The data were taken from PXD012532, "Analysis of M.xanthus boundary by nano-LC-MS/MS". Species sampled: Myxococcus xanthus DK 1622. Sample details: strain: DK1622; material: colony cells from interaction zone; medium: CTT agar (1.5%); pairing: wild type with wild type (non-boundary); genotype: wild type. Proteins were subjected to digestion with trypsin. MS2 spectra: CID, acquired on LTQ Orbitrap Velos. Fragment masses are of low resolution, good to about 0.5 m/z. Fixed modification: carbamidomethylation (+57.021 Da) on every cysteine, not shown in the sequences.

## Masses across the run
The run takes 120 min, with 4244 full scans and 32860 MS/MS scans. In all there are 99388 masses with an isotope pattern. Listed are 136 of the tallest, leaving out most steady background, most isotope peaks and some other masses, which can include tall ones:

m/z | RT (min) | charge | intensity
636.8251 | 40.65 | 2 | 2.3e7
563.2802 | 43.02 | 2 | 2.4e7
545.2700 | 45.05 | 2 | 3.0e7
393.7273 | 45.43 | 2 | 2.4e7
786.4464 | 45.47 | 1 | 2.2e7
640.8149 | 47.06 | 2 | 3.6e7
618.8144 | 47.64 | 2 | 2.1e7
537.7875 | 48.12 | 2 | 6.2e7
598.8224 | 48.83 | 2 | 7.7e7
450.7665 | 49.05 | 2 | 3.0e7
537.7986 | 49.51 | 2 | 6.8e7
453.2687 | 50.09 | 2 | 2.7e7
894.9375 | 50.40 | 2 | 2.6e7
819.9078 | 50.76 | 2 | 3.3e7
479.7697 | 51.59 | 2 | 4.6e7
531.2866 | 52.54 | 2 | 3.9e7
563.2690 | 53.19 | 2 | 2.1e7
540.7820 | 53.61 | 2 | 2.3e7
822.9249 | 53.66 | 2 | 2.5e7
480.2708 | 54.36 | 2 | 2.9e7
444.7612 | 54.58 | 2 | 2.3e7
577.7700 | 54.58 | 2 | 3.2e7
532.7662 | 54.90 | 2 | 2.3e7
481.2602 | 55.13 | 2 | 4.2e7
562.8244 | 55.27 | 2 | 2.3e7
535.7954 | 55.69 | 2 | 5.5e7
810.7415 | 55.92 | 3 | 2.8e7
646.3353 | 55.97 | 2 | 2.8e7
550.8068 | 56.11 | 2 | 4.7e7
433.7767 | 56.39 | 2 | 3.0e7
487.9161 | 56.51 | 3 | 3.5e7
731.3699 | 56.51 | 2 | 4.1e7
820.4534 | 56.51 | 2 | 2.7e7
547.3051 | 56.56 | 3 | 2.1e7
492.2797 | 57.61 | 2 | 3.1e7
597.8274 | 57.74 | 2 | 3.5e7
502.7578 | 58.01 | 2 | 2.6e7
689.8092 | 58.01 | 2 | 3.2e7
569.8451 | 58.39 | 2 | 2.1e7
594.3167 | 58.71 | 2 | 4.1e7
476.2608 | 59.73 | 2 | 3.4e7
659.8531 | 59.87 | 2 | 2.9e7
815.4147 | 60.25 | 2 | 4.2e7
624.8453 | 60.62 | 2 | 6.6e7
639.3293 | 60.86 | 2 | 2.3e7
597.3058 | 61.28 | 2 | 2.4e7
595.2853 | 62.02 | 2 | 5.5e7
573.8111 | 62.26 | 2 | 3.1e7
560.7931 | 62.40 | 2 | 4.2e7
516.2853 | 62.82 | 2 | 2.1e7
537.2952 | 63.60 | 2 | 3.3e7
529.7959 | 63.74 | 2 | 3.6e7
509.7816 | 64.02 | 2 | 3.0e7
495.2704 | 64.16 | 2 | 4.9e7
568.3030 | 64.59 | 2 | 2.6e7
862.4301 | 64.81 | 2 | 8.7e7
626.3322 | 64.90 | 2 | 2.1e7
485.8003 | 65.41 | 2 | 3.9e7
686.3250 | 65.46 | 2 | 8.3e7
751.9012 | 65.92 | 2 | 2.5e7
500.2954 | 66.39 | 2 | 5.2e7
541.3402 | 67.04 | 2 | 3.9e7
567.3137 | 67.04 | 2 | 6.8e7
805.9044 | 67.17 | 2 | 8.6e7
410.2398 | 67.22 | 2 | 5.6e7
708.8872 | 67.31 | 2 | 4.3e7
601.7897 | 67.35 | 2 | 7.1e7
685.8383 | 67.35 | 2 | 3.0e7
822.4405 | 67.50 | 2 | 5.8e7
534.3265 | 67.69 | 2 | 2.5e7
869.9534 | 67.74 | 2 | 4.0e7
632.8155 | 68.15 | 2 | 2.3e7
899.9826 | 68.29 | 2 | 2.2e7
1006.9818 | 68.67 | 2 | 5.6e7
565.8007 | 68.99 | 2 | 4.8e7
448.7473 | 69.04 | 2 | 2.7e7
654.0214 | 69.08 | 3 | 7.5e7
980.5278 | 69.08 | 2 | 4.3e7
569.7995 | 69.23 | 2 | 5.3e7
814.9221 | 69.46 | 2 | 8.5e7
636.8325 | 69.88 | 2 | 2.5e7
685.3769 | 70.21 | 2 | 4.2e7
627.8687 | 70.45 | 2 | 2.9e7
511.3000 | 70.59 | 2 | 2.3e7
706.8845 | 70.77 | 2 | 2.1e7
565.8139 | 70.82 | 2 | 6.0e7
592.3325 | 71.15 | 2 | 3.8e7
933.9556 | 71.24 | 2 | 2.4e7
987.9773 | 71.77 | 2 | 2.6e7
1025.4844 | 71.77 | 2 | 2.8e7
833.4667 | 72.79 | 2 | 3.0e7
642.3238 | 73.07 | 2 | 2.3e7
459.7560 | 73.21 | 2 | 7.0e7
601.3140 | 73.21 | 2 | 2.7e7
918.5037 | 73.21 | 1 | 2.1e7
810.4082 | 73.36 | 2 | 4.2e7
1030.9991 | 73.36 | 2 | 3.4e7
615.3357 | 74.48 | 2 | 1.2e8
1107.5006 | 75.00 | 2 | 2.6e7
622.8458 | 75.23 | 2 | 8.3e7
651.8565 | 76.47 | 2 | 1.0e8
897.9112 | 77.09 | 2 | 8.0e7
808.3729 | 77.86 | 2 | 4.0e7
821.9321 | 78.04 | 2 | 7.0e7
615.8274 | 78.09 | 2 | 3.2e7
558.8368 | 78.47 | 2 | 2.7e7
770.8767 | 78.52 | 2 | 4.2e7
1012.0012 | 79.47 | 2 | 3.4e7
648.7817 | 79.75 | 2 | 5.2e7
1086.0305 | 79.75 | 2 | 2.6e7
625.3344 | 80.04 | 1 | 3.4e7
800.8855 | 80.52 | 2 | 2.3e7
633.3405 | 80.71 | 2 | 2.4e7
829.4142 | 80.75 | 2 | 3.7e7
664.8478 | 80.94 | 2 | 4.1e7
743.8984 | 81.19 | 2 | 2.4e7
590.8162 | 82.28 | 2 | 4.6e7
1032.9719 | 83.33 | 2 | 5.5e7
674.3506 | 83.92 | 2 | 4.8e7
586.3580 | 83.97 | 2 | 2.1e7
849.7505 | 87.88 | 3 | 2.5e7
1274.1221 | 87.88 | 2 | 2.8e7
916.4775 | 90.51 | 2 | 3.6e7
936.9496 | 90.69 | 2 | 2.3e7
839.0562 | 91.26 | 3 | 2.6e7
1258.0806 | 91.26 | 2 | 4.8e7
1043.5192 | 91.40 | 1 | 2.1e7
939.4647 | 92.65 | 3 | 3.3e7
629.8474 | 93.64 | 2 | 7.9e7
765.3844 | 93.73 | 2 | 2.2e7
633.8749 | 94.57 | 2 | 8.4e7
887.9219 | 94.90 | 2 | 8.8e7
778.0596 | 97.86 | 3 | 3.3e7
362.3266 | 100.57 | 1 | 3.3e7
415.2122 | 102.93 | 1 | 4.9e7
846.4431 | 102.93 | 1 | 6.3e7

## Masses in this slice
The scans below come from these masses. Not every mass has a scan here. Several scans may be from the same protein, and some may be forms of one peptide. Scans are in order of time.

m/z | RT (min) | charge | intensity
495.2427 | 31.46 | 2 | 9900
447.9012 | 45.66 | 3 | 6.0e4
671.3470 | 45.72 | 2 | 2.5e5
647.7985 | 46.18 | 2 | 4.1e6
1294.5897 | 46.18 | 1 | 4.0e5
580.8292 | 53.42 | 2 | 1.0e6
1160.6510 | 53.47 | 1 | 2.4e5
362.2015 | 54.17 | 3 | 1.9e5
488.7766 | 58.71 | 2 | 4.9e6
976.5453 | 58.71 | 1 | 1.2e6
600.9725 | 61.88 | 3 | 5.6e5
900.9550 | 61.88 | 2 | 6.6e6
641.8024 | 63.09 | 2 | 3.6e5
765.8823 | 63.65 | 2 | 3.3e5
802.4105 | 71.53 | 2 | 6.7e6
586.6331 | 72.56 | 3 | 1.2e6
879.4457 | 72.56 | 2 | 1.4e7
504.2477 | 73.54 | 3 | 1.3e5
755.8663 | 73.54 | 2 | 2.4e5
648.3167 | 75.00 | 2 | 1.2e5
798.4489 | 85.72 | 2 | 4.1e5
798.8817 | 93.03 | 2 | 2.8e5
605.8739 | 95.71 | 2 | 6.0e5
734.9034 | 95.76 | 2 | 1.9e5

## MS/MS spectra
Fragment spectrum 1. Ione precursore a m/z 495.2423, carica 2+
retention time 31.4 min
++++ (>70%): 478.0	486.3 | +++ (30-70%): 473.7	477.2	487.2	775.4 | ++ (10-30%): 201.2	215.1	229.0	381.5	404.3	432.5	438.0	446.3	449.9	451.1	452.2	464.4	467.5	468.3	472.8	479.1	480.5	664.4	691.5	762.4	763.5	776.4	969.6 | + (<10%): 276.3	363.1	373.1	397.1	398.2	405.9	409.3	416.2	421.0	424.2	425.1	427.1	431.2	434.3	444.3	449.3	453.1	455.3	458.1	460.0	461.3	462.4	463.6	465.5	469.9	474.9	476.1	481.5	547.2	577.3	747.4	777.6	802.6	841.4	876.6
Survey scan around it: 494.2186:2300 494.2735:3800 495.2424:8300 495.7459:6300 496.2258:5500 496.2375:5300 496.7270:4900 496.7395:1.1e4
Peptide call: LTGTDPEEK
ID confidence: 0.35
Other candidates: another sequence or form - 0.65
Interpreted peaks:
mz,ion
276.3,y(2)
775.4,y(7)
876.6,y(8)
215.1,b(2)
373.1,b(4)
486.3,p-H2O++
776.4,y(7) isotope

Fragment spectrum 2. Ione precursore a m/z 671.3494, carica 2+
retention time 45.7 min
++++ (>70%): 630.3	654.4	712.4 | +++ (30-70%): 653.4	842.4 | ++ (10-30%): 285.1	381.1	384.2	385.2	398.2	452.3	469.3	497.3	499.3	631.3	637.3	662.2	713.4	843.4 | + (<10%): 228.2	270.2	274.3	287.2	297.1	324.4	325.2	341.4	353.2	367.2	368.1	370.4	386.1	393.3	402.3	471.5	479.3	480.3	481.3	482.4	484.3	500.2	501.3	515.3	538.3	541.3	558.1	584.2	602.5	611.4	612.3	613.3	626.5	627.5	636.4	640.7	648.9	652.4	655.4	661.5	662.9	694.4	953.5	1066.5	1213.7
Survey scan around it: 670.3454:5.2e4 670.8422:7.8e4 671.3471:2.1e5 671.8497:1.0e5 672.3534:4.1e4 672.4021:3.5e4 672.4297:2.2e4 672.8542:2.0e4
Peptide call: KGTEVDPPELEK
ID confidence: 0.99
Interpreted peaks:
mz,ion
712.4,y(6)
1213.7,y(11)
287.2,b(3)
515.3,b(5)
630.3,b(6)
953.5,b(9)
1066.5,b(10)
694.4,y(6)-H2O
270.2,b(3)-NH3
398.2,b(4)-H2O
497.3,b(5)-H2O
662.2,p-H2O++
631.3,b(6) isotope
713.4,y(6) isotope

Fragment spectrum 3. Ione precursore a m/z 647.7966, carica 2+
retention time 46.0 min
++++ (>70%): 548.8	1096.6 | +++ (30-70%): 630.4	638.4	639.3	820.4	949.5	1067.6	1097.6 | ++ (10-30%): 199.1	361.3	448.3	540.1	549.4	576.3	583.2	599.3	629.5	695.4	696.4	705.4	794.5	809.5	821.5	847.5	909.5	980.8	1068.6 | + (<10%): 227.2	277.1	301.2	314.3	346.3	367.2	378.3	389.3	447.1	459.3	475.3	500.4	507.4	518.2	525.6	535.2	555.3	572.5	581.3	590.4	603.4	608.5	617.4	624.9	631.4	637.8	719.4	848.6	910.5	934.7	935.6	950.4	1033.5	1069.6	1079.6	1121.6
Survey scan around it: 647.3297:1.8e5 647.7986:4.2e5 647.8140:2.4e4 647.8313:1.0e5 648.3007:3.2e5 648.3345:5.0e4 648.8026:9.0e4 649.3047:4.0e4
Peptide call: VVFEDEQSGER
ID confidence: 0.99
Interpreted peaks:
mz,ion
361.3,y(3)
448.3,y(4)
576.3,y(5)
705.4,y(6)
820.4,y(7)
949.5,y(8)
1096.6,y(9)
548.8,y(9)++
199.1,b(2)
346.3,b(3)
475.3,b(4)
590.4,b(5)
719.4,b(6)
847.5,b(7)
1079.6,y(9)-NH3
638.4,p-H2O++
821.5,y(7) isotope
848.6,b(7) isotope
950.4,y(8) isotope
1097.6,y(9) isotope

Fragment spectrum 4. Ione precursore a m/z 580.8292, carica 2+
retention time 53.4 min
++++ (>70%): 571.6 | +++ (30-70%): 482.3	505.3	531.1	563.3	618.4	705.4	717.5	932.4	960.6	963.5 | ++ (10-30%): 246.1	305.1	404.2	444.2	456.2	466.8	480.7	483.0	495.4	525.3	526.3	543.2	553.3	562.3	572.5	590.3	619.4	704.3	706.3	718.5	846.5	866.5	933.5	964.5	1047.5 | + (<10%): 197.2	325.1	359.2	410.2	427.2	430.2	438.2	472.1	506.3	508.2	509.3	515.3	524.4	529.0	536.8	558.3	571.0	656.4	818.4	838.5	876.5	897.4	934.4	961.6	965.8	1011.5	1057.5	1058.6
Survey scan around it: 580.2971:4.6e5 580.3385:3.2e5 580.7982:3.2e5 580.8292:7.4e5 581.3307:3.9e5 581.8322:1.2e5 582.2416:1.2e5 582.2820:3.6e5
Peptide call: LSNEVLTVSAK
ID confidence: 0.99
Interpreted peaks:
mz,ion
305.1,y(3)
404.2,y(4)
505.3,y(5)
618.4,y(6)
717.5,y(7)
359.2,y(7)++
846.5,y(8)
960.6,y(9)
480.7,y(9)++
1047.5,y(10)
524.4,y(10)++
444.2,b(4)
543.2,b(5)
656.4,b(6)
427.2,b(4)-NH3
525.3,b(5)-H2O
526.3,b(5)-NH3
838.5,b(8)-H2O
515.3,a(5) or y(10)-H2O++
571.6,p-H2O++
506.3,y(5) isotope
619.4,y(6) isotope
718.5,y(7) isotope
961.6,y(9) isotope

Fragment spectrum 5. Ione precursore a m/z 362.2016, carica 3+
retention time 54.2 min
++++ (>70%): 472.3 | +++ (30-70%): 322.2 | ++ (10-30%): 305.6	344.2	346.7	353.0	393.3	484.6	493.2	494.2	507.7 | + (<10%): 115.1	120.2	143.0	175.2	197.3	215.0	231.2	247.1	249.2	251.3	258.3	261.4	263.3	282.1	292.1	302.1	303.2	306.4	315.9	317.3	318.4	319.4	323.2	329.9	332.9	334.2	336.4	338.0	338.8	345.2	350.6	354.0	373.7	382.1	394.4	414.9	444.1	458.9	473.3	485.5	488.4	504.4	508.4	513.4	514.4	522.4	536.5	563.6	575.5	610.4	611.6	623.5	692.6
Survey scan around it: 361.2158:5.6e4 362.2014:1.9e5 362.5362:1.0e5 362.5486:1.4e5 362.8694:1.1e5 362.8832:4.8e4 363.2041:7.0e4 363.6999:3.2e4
Peptide call: VVHLNEAFR
ID confidence: 0.99
Interpreted peaks:
mz,ion
175.2,y(1)
322.2,y(2)
393.3,y(3)
522.4,y(4)
444.1,y(7)++
493.2,y(8)++
346.7,b(6)++
120.2,Imm-F
394.4,y(3) isotope

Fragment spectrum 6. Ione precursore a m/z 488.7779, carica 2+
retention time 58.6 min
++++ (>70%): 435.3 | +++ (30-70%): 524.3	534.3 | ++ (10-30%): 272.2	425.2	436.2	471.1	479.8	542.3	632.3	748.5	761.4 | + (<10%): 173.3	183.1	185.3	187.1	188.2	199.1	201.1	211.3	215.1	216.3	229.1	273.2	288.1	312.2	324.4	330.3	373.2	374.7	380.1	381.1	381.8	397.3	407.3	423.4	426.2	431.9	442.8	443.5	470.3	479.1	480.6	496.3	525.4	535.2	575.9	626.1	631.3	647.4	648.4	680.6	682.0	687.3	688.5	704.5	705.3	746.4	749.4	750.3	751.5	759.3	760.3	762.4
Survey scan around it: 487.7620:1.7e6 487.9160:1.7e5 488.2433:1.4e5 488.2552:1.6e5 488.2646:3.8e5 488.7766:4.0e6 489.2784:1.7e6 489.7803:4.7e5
Peptide call: EVTLVYPR
ID confidence: 0.99
Interpreted peaks:
mz,ion
272.2,y(2)
435.3,y(3)
534.3,y(4)
647.4,y(5)
748.5,y(6)
374.7,y(6)++
229.1,b(2)
542.3,b(5)
705.3,b(6)
312.2,b(3)-H2O
425.2,b(4)-H2O
524.3,b(5)-H2O
687.3,b(6)-H2O
201.1,a(2)
479.8,p-H2O++
426.2,b(4)-H2O isotope
436.2,y(3) isotope
525.4,b(5)-H2O isotope
535.2,y(4) isotope
648.4,y(5) isotope
749.4,y(6) isotope

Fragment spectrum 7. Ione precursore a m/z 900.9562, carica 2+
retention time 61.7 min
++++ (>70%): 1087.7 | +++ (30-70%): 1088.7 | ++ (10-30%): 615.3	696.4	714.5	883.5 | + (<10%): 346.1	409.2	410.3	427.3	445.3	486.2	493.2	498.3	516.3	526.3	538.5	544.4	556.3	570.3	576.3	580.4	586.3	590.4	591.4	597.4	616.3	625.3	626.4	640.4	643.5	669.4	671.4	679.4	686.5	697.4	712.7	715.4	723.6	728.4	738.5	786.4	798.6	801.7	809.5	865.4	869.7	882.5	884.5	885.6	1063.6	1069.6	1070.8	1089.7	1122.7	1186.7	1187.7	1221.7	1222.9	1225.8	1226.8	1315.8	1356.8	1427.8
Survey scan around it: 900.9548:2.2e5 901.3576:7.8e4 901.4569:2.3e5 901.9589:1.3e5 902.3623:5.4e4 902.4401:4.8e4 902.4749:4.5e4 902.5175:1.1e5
Peptide call: VVASEEVPPDVVTMNSK
ID confidence: 0.90
Interpreted peaks:
mz,ion
580.4,y(5)
679.4,y(6)
1087.7,y(10)
1186.7,y(11)
486.2,b(5)
615.3,b(6)
714.5,b(7)
1221.7,b(12)
597.4,b(6)-H2O
696.4,b(7)-H2O
686.5,a(7)
616.3,b(6) isotope
697.4,b(7)-H2O isotope
715.4,b(7) isotope
1088.7,y(10) isotope
1187.7,y(11) isotope
1222.9,b(12) isotope

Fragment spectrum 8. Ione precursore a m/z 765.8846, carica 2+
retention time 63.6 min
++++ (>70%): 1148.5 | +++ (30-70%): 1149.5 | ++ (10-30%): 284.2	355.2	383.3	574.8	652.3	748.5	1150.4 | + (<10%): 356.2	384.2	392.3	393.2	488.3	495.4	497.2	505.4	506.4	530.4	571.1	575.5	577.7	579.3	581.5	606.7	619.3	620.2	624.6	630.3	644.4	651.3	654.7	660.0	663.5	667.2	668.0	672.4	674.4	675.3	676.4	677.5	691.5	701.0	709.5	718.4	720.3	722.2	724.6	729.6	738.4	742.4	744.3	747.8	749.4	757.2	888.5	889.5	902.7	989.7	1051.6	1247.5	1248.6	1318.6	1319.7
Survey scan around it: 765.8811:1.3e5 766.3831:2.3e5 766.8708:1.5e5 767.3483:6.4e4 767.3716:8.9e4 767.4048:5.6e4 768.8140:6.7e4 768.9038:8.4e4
Peptide call: IVAVPYQPEASGHY
ID confidence: 0.99
Interpreted peaks:
mz,ion
888.5,y(8)
1148.5,y(10)
574.8,y(10)++
1247.5,y(11)
1318.6,y(12)
709.5,y(13)++
284.2,b(3)
383.3,b(4)
742.4,y(7)-H2O
355.2,a(4)
384.2,b(4) isotope
889.5,y(8) isotope
1149.5,y(10) isotope
1248.6,y(11) isotope
1319.7,y(12) isotope

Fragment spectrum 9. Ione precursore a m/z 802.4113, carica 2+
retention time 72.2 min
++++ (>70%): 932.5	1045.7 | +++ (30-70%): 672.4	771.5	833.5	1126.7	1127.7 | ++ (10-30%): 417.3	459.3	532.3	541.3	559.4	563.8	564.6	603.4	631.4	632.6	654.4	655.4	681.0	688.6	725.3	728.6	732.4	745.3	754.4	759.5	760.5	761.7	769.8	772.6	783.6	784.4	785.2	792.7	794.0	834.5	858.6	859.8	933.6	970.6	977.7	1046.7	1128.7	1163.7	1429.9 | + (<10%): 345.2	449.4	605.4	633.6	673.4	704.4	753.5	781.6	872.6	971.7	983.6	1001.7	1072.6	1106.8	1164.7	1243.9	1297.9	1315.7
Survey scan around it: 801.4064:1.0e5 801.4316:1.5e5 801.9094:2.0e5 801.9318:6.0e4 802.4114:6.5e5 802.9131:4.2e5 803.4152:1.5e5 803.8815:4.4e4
Peptide call: SEQTLIVTEADLER
ID confidence: 0.99
Interpreted peaks:
mz,ion
417.3,y(3)
532.3,y(4)
603.4,y(5)
732.4,y(6)
833.5,y(7)
932.5,y(8)
1045.7,y(9)
345.2,b(3)
559.4,b(5)
672.4,b(6)
771.5,b(7)
872.6,b(8)
1001.7,b(9)
1072.6,b(10)
1429.9,b(13)
541.3,b(5)-H2O
654.4,b(6)-H2O
753.5,b(7)-H2O
754.4,b(7)-NH3
983.6,b(9)-H2O
673.4,b(6) isotope
772.6,b(7) isotope
834.5,y(7) isotope
933.6,y(8) isotope
1046.7,y(9) isotope

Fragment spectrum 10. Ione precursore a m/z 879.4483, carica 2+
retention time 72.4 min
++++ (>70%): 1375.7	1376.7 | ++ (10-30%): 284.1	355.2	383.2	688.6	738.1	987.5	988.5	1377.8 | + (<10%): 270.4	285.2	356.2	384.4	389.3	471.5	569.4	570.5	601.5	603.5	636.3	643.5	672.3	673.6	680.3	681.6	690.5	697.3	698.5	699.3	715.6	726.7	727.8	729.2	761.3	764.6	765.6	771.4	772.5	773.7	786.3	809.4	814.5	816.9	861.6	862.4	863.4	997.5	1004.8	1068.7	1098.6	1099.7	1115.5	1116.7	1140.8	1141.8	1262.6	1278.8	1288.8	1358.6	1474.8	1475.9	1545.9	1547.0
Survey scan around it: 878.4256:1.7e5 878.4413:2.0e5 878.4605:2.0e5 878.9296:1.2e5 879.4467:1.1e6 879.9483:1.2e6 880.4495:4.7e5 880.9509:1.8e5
Against scan 8, this peptide measures about 227.13 Da heavier. Shared peaks include scan 8's b(3) and b(4). Shifted by that mass, divided by the ion's charge: scan 8's y(8) to 1115.5 (y(10) here), y(10) to 1375.7 (y(12) here), y(10)++ to 688.6 (y(12)++ here), y(11) to 1474.8 (y(13) here), y(12) to 1545.9 (y(14) here).
Peptide call: IVAVPYQPEASGHYNL
ID confidence: 0.99
Interpreted peaks:
mz,ion
603.5,y(5)
761.3,y(7)
987.5,y(9)
1115.5,y(10)
1375.7,y(12)
688.6,y(12)++
1474.8,y(13)
738.1,y(13)++
1545.9,y(14)
284.1,b(3)
383.2,b(4)
643.5,b(6)
771.4,b(7)
997.5,b(9)
1068.7,b(10)
672.3,y(6)-H2O
1098.6,y(10)-NH3
1358.6,y(12)-NH3
355.2,a(4)
384.4,b(4) isotope
988.5,y(9) isotope
1099.7,y(10)-NH3 isotope
1116.7,y(10) isotope
1376.7,y(12) isotope
1547.0,y(14) isotope

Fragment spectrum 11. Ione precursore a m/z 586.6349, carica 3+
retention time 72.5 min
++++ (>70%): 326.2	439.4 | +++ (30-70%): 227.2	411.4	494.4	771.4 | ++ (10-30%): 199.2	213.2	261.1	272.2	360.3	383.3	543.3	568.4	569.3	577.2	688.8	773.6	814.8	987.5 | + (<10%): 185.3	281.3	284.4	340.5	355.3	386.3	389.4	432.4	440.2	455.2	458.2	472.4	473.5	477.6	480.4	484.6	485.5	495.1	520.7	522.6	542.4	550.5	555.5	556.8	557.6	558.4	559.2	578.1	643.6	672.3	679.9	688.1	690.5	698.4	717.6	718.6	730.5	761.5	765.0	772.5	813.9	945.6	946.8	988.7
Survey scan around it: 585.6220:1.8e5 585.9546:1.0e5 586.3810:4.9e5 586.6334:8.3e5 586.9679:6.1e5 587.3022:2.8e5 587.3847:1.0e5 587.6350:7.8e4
The same neutral mass as scan 10, at another charge and at about the same time. The peaks in common include scan 10's b(3), b(4), b(6), b(7), y(7), y(9) and y(12)++.
Peptide call: IVAVPYQPEASGHYNL
ID confidence: 0.99
Interpreted peaks:
mz,ion
690.5,y(6)
761.5,y(7)
987.5,y(9)
494.4,y(9)++
558.4,y(10)++
688.8,y(12)++
773.6,y(14)++
213.2,b(2)
284.4,b(3)
383.3,b(4)
480.4,b(5)
643.6,b(6)
771.4,b(7)
672.3,y(6)-H2O
185.3,a(2)
813.9,b(15)++ or y(15)-H2O++
772.5,b(7) isotope
988.7,y(9) isotope

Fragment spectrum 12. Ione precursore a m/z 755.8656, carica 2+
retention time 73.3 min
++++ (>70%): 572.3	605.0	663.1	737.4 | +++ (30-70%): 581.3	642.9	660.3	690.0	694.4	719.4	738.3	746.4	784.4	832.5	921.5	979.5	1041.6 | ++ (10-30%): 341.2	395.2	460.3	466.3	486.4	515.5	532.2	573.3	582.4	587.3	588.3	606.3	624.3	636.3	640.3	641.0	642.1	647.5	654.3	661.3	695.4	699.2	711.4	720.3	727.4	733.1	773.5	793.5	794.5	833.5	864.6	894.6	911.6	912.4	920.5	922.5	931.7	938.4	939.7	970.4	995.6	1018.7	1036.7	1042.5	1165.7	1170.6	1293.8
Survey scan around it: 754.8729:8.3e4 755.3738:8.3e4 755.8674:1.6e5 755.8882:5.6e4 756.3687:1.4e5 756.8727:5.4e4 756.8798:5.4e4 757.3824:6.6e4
Peptide call: NLLEAWHDAQDAK
ID confidence: 0.99
Interpreted peaks:
mz,ion
532.2,y(5)
647.5,y(6)
784.4,y(7)
970.4,y(8)
1041.6,y(9)
1170.6,y(10)
341.2,b(3)
727.4,b(6)
864.6,b(7)
979.5,b(8)
1293.8,b(11)
746.4,p-H2O++
1042.5,y(9) isotope

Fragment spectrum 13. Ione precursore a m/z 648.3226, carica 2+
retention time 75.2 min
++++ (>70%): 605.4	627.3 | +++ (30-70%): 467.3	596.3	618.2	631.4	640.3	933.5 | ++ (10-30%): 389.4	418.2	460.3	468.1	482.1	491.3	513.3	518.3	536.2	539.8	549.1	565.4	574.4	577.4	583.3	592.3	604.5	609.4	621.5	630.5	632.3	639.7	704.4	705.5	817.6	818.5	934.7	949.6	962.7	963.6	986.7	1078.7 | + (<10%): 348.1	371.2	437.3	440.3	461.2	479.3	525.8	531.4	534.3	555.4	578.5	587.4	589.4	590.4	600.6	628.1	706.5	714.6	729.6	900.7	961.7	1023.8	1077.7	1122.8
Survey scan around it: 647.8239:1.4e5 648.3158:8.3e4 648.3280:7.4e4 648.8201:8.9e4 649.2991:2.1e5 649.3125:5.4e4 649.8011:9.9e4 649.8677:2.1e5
Peptide call: FAEMLDAELTR
ID confidence: 0.90
Interpreted peaks:
mz,ion
389.4,y(3)
518.3,y(4)
589.4,y(5)
704.4,y(6)
817.6,y(7)
1077.7,y(9)
348.1,b(3)
479.3,b(4)
592.3,b(5)
574.4,b(5)-H2O
640.3,p-NH3++

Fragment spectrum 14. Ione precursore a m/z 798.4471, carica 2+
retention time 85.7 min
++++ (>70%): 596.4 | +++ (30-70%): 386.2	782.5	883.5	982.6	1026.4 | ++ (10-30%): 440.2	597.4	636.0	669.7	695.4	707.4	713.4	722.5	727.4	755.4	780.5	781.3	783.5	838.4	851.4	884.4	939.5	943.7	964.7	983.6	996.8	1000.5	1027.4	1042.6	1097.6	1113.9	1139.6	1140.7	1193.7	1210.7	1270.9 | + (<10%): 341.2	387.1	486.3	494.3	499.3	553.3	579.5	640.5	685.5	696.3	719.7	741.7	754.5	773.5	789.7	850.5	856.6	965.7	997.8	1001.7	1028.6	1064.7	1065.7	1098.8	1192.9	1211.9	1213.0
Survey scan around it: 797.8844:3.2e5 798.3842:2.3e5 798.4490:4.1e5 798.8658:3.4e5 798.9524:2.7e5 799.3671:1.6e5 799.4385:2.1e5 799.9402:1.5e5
Peptide call: LTVGQTITWPLPGGR
ID confidence: 0.99
Interpreted peaks:
mz,ion
386.2,y(4)
596.4,y(6)
782.5,y(7)
883.5,y(8)
996.8,y(9)
713.4,b(7)
1000.5,b(9)
1210.7,b(11)
579.5,y(6)-NH3
695.4,b(7)-H2O
982.6,b(9)-H2O
1193.7,b(11)-NH3
685.5,a(7)
499.3,y(5) or b(5)
1097.6,y(10) or b(10)
789.7,p-H2O++
387.1,y(4) isotope
597.4,y(6) isotope
696.3,b(7)-H2O isotope
783.5,y(7) isotope
884.4,y(8) isotope
983.6,b(9)-H2O isotope
997.8,y(9) isotope
1001.7,b(9) isotope
1211.9,b(11) isotope

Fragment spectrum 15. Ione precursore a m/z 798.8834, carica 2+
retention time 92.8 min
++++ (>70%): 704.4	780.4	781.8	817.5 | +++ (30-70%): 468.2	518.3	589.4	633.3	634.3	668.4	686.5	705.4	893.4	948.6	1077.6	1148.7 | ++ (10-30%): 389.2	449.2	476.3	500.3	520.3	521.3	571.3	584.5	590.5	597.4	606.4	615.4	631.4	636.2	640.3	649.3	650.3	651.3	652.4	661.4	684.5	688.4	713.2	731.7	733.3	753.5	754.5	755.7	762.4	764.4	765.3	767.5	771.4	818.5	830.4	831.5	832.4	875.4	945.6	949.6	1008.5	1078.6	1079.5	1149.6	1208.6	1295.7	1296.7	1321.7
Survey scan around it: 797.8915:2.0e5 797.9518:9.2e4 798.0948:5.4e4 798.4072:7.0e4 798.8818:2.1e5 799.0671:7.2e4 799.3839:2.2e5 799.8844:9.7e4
Compared with scan 13, this peptide measures about 301.12 Da heavier. Recurring here: that scan's y(3), y(4), y(5), y(6), y(7) and y(9). Moved by the same mass: scan 13's b(3) to 649.3 (b(6) here), b(4) to 780.4 (b(7) here), b(5) to 893.4 (b(8) here).
Peptide call: TAEFAEMLDAELTR
ID confidence: 0.99
Interpreted peaks:
mz,ion
389.2,y(3)
518.3,y(4)
589.4,y(5)
704.4,y(6)
817.5,y(7)
948.6,y(8)
1077.6,y(9)
1148.7,y(10)
1295.7,y(11)
449.2,b(4)
520.3,b(5)
649.3,b(6)
780.4,b(7)
893.4,b(8)
1008.5,b(9)
1208.6,b(11)
1321.7,b(12)
571.3,y(5)-H2O
762.4,b(7)-H2O
875.4,b(8)-H2O
590.5,y(5) isotope
650.3,b(6) isotope
705.4,y(6) isotope
818.5,y(7) isotope
949.6,y(8) isotope
1078.6,y(9) isotope
1149.6,y(10) isotope
1296.7,y(11) isotope

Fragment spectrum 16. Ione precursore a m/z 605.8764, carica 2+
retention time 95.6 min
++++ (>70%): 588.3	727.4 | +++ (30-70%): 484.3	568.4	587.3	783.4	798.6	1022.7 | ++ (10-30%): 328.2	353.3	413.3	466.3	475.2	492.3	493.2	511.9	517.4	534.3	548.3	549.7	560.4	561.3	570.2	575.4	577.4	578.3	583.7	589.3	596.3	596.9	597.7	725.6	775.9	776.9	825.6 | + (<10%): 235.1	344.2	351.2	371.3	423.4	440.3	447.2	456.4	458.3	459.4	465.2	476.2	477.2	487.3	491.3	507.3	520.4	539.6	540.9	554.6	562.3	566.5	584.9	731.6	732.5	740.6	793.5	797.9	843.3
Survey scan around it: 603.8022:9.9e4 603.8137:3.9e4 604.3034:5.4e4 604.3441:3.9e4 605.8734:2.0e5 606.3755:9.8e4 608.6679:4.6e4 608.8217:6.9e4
Peptide call: ISVLAPIGSALIG
ID confidence: 0.70
Other candidates: another sequence or form - 0.30
Interpreted peaks:
mz,ion
517.4,y(6)
727.4,y(8)
798.6,y(9)
413.3,b(4)
484.3,b(5)
1022.7,b(11)
466.3,b(5)-H2O
456.4,a(5)
596.9,p-H2O++

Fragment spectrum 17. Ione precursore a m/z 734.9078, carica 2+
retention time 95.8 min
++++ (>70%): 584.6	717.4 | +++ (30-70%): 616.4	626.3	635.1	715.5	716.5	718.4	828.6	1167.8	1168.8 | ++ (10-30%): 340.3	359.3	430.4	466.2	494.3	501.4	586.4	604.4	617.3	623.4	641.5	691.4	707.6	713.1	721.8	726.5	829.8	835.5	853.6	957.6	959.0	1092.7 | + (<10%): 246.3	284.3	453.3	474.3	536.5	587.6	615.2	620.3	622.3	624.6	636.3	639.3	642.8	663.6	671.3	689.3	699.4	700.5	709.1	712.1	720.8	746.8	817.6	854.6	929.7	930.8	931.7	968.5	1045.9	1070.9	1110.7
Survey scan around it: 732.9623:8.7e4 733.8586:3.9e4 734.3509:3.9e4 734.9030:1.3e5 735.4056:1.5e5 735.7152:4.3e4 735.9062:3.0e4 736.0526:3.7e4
Peptide call: EATPLELVDAAIAR
ID confidence: 0.99
Interpreted peaks:
mz,ion
246.3,y(2)
359.3,y(3)
430.4,y(4)
501.4,y(5)
616.4,y(6)
715.5,y(7)
828.6,y(8)
957.6,y(9)
1167.8,y(11)
584.6,y(11)++
635.1,y(12)++
641.5,b(6)
853.6,b(8)
968.5,b(9)
1110.7,b(11)
284.3,b(3)-H2O
494.3,b(5)-H2O
623.4,b(6)-H2O
835.5,b(8)-H2O
1092.7,b(11)-H2O
617.3,y(6) isotope
624.6,b(6)-H2O isotope
1168.8,y(11) isotope

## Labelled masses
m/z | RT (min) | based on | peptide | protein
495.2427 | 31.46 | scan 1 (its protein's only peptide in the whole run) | LTGTDPEEK (only a guess) | lspA, if the peptide is right (rests on one peptide)
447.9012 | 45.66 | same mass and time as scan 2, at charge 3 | KGTEVDPPELEK | Uncharacterized protein (Q1CXJ9)
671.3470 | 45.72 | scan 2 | KGTEVDPPELEK | Uncharacterized protein (Q1CXJ9)
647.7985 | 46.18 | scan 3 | VVFEDEQSGER | rnk
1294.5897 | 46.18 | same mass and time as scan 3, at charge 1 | VVFEDEQSGER | rnk
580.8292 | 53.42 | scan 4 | LSNEVLTVSAK | Uncharacterized protein (Q1CXJ9)
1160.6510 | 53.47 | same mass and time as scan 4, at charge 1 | LSNEVLTVSAK | Uncharacterized protein (Q1CXJ9)
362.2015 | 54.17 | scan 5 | VVHLNEAFR | speA
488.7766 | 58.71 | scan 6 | EVTLVYPR | rnk
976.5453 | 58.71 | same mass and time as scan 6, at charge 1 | EVTLVYPR | rnk
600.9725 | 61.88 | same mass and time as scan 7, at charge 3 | VVASEEVPPDVVTMNSK | rnk
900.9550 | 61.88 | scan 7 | VVASEEVPPDVVTMNSK | rnk
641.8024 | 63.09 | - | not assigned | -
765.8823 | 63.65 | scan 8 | IVAVPYQPEASGHY | rnk
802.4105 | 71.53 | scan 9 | SEQTLIVTEADLER | rnk
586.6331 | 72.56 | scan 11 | IVAVPYQPEASGHYNL | rnk
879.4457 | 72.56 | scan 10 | IVAVPYQPEASGHYNL | rnk
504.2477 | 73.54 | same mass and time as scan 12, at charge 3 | NLLEAWHDAQDAK | speA
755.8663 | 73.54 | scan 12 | NLLEAWHDAQDAK | speA
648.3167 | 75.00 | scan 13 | FAEMLDAELTR | rnk
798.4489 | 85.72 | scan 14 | LTVGQTITWPLPGGR | rnk
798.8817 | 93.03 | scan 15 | TAEFAEMLDAELTR | rnk
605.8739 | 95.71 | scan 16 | ISVLAPIGSALIG (uncertain) | rnk, if the peptide is right
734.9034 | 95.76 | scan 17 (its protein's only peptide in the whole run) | EATPLELVDAAIAR | nylA (rests on one peptide)

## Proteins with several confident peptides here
- Scans 2 and 4: 2 peptides of Uncharacterized protein (MXAN_6757, Q1CXJ9). These scans cover residues 44-55 and 73-83 of its 151 residues.
- Scans 3, 6, 7, 8, 9, 10, 11, 13, 14 and 15: 9 peptides of Regulator of nucleoside diphosphate kinase (rnk, Q1D5H4). These scans cover residues 3-16, 29-42, 45-72, 74-81, 103-117 and 123-138 of its 138 residues. Scan 16 may belong here too.
- Scans 5 and 12: 2 peptides of Biosynthetic arginine decarboxylase (speA, Q1D8R4). These scans cover residues 99-107 and 414-426 of its 696 residues.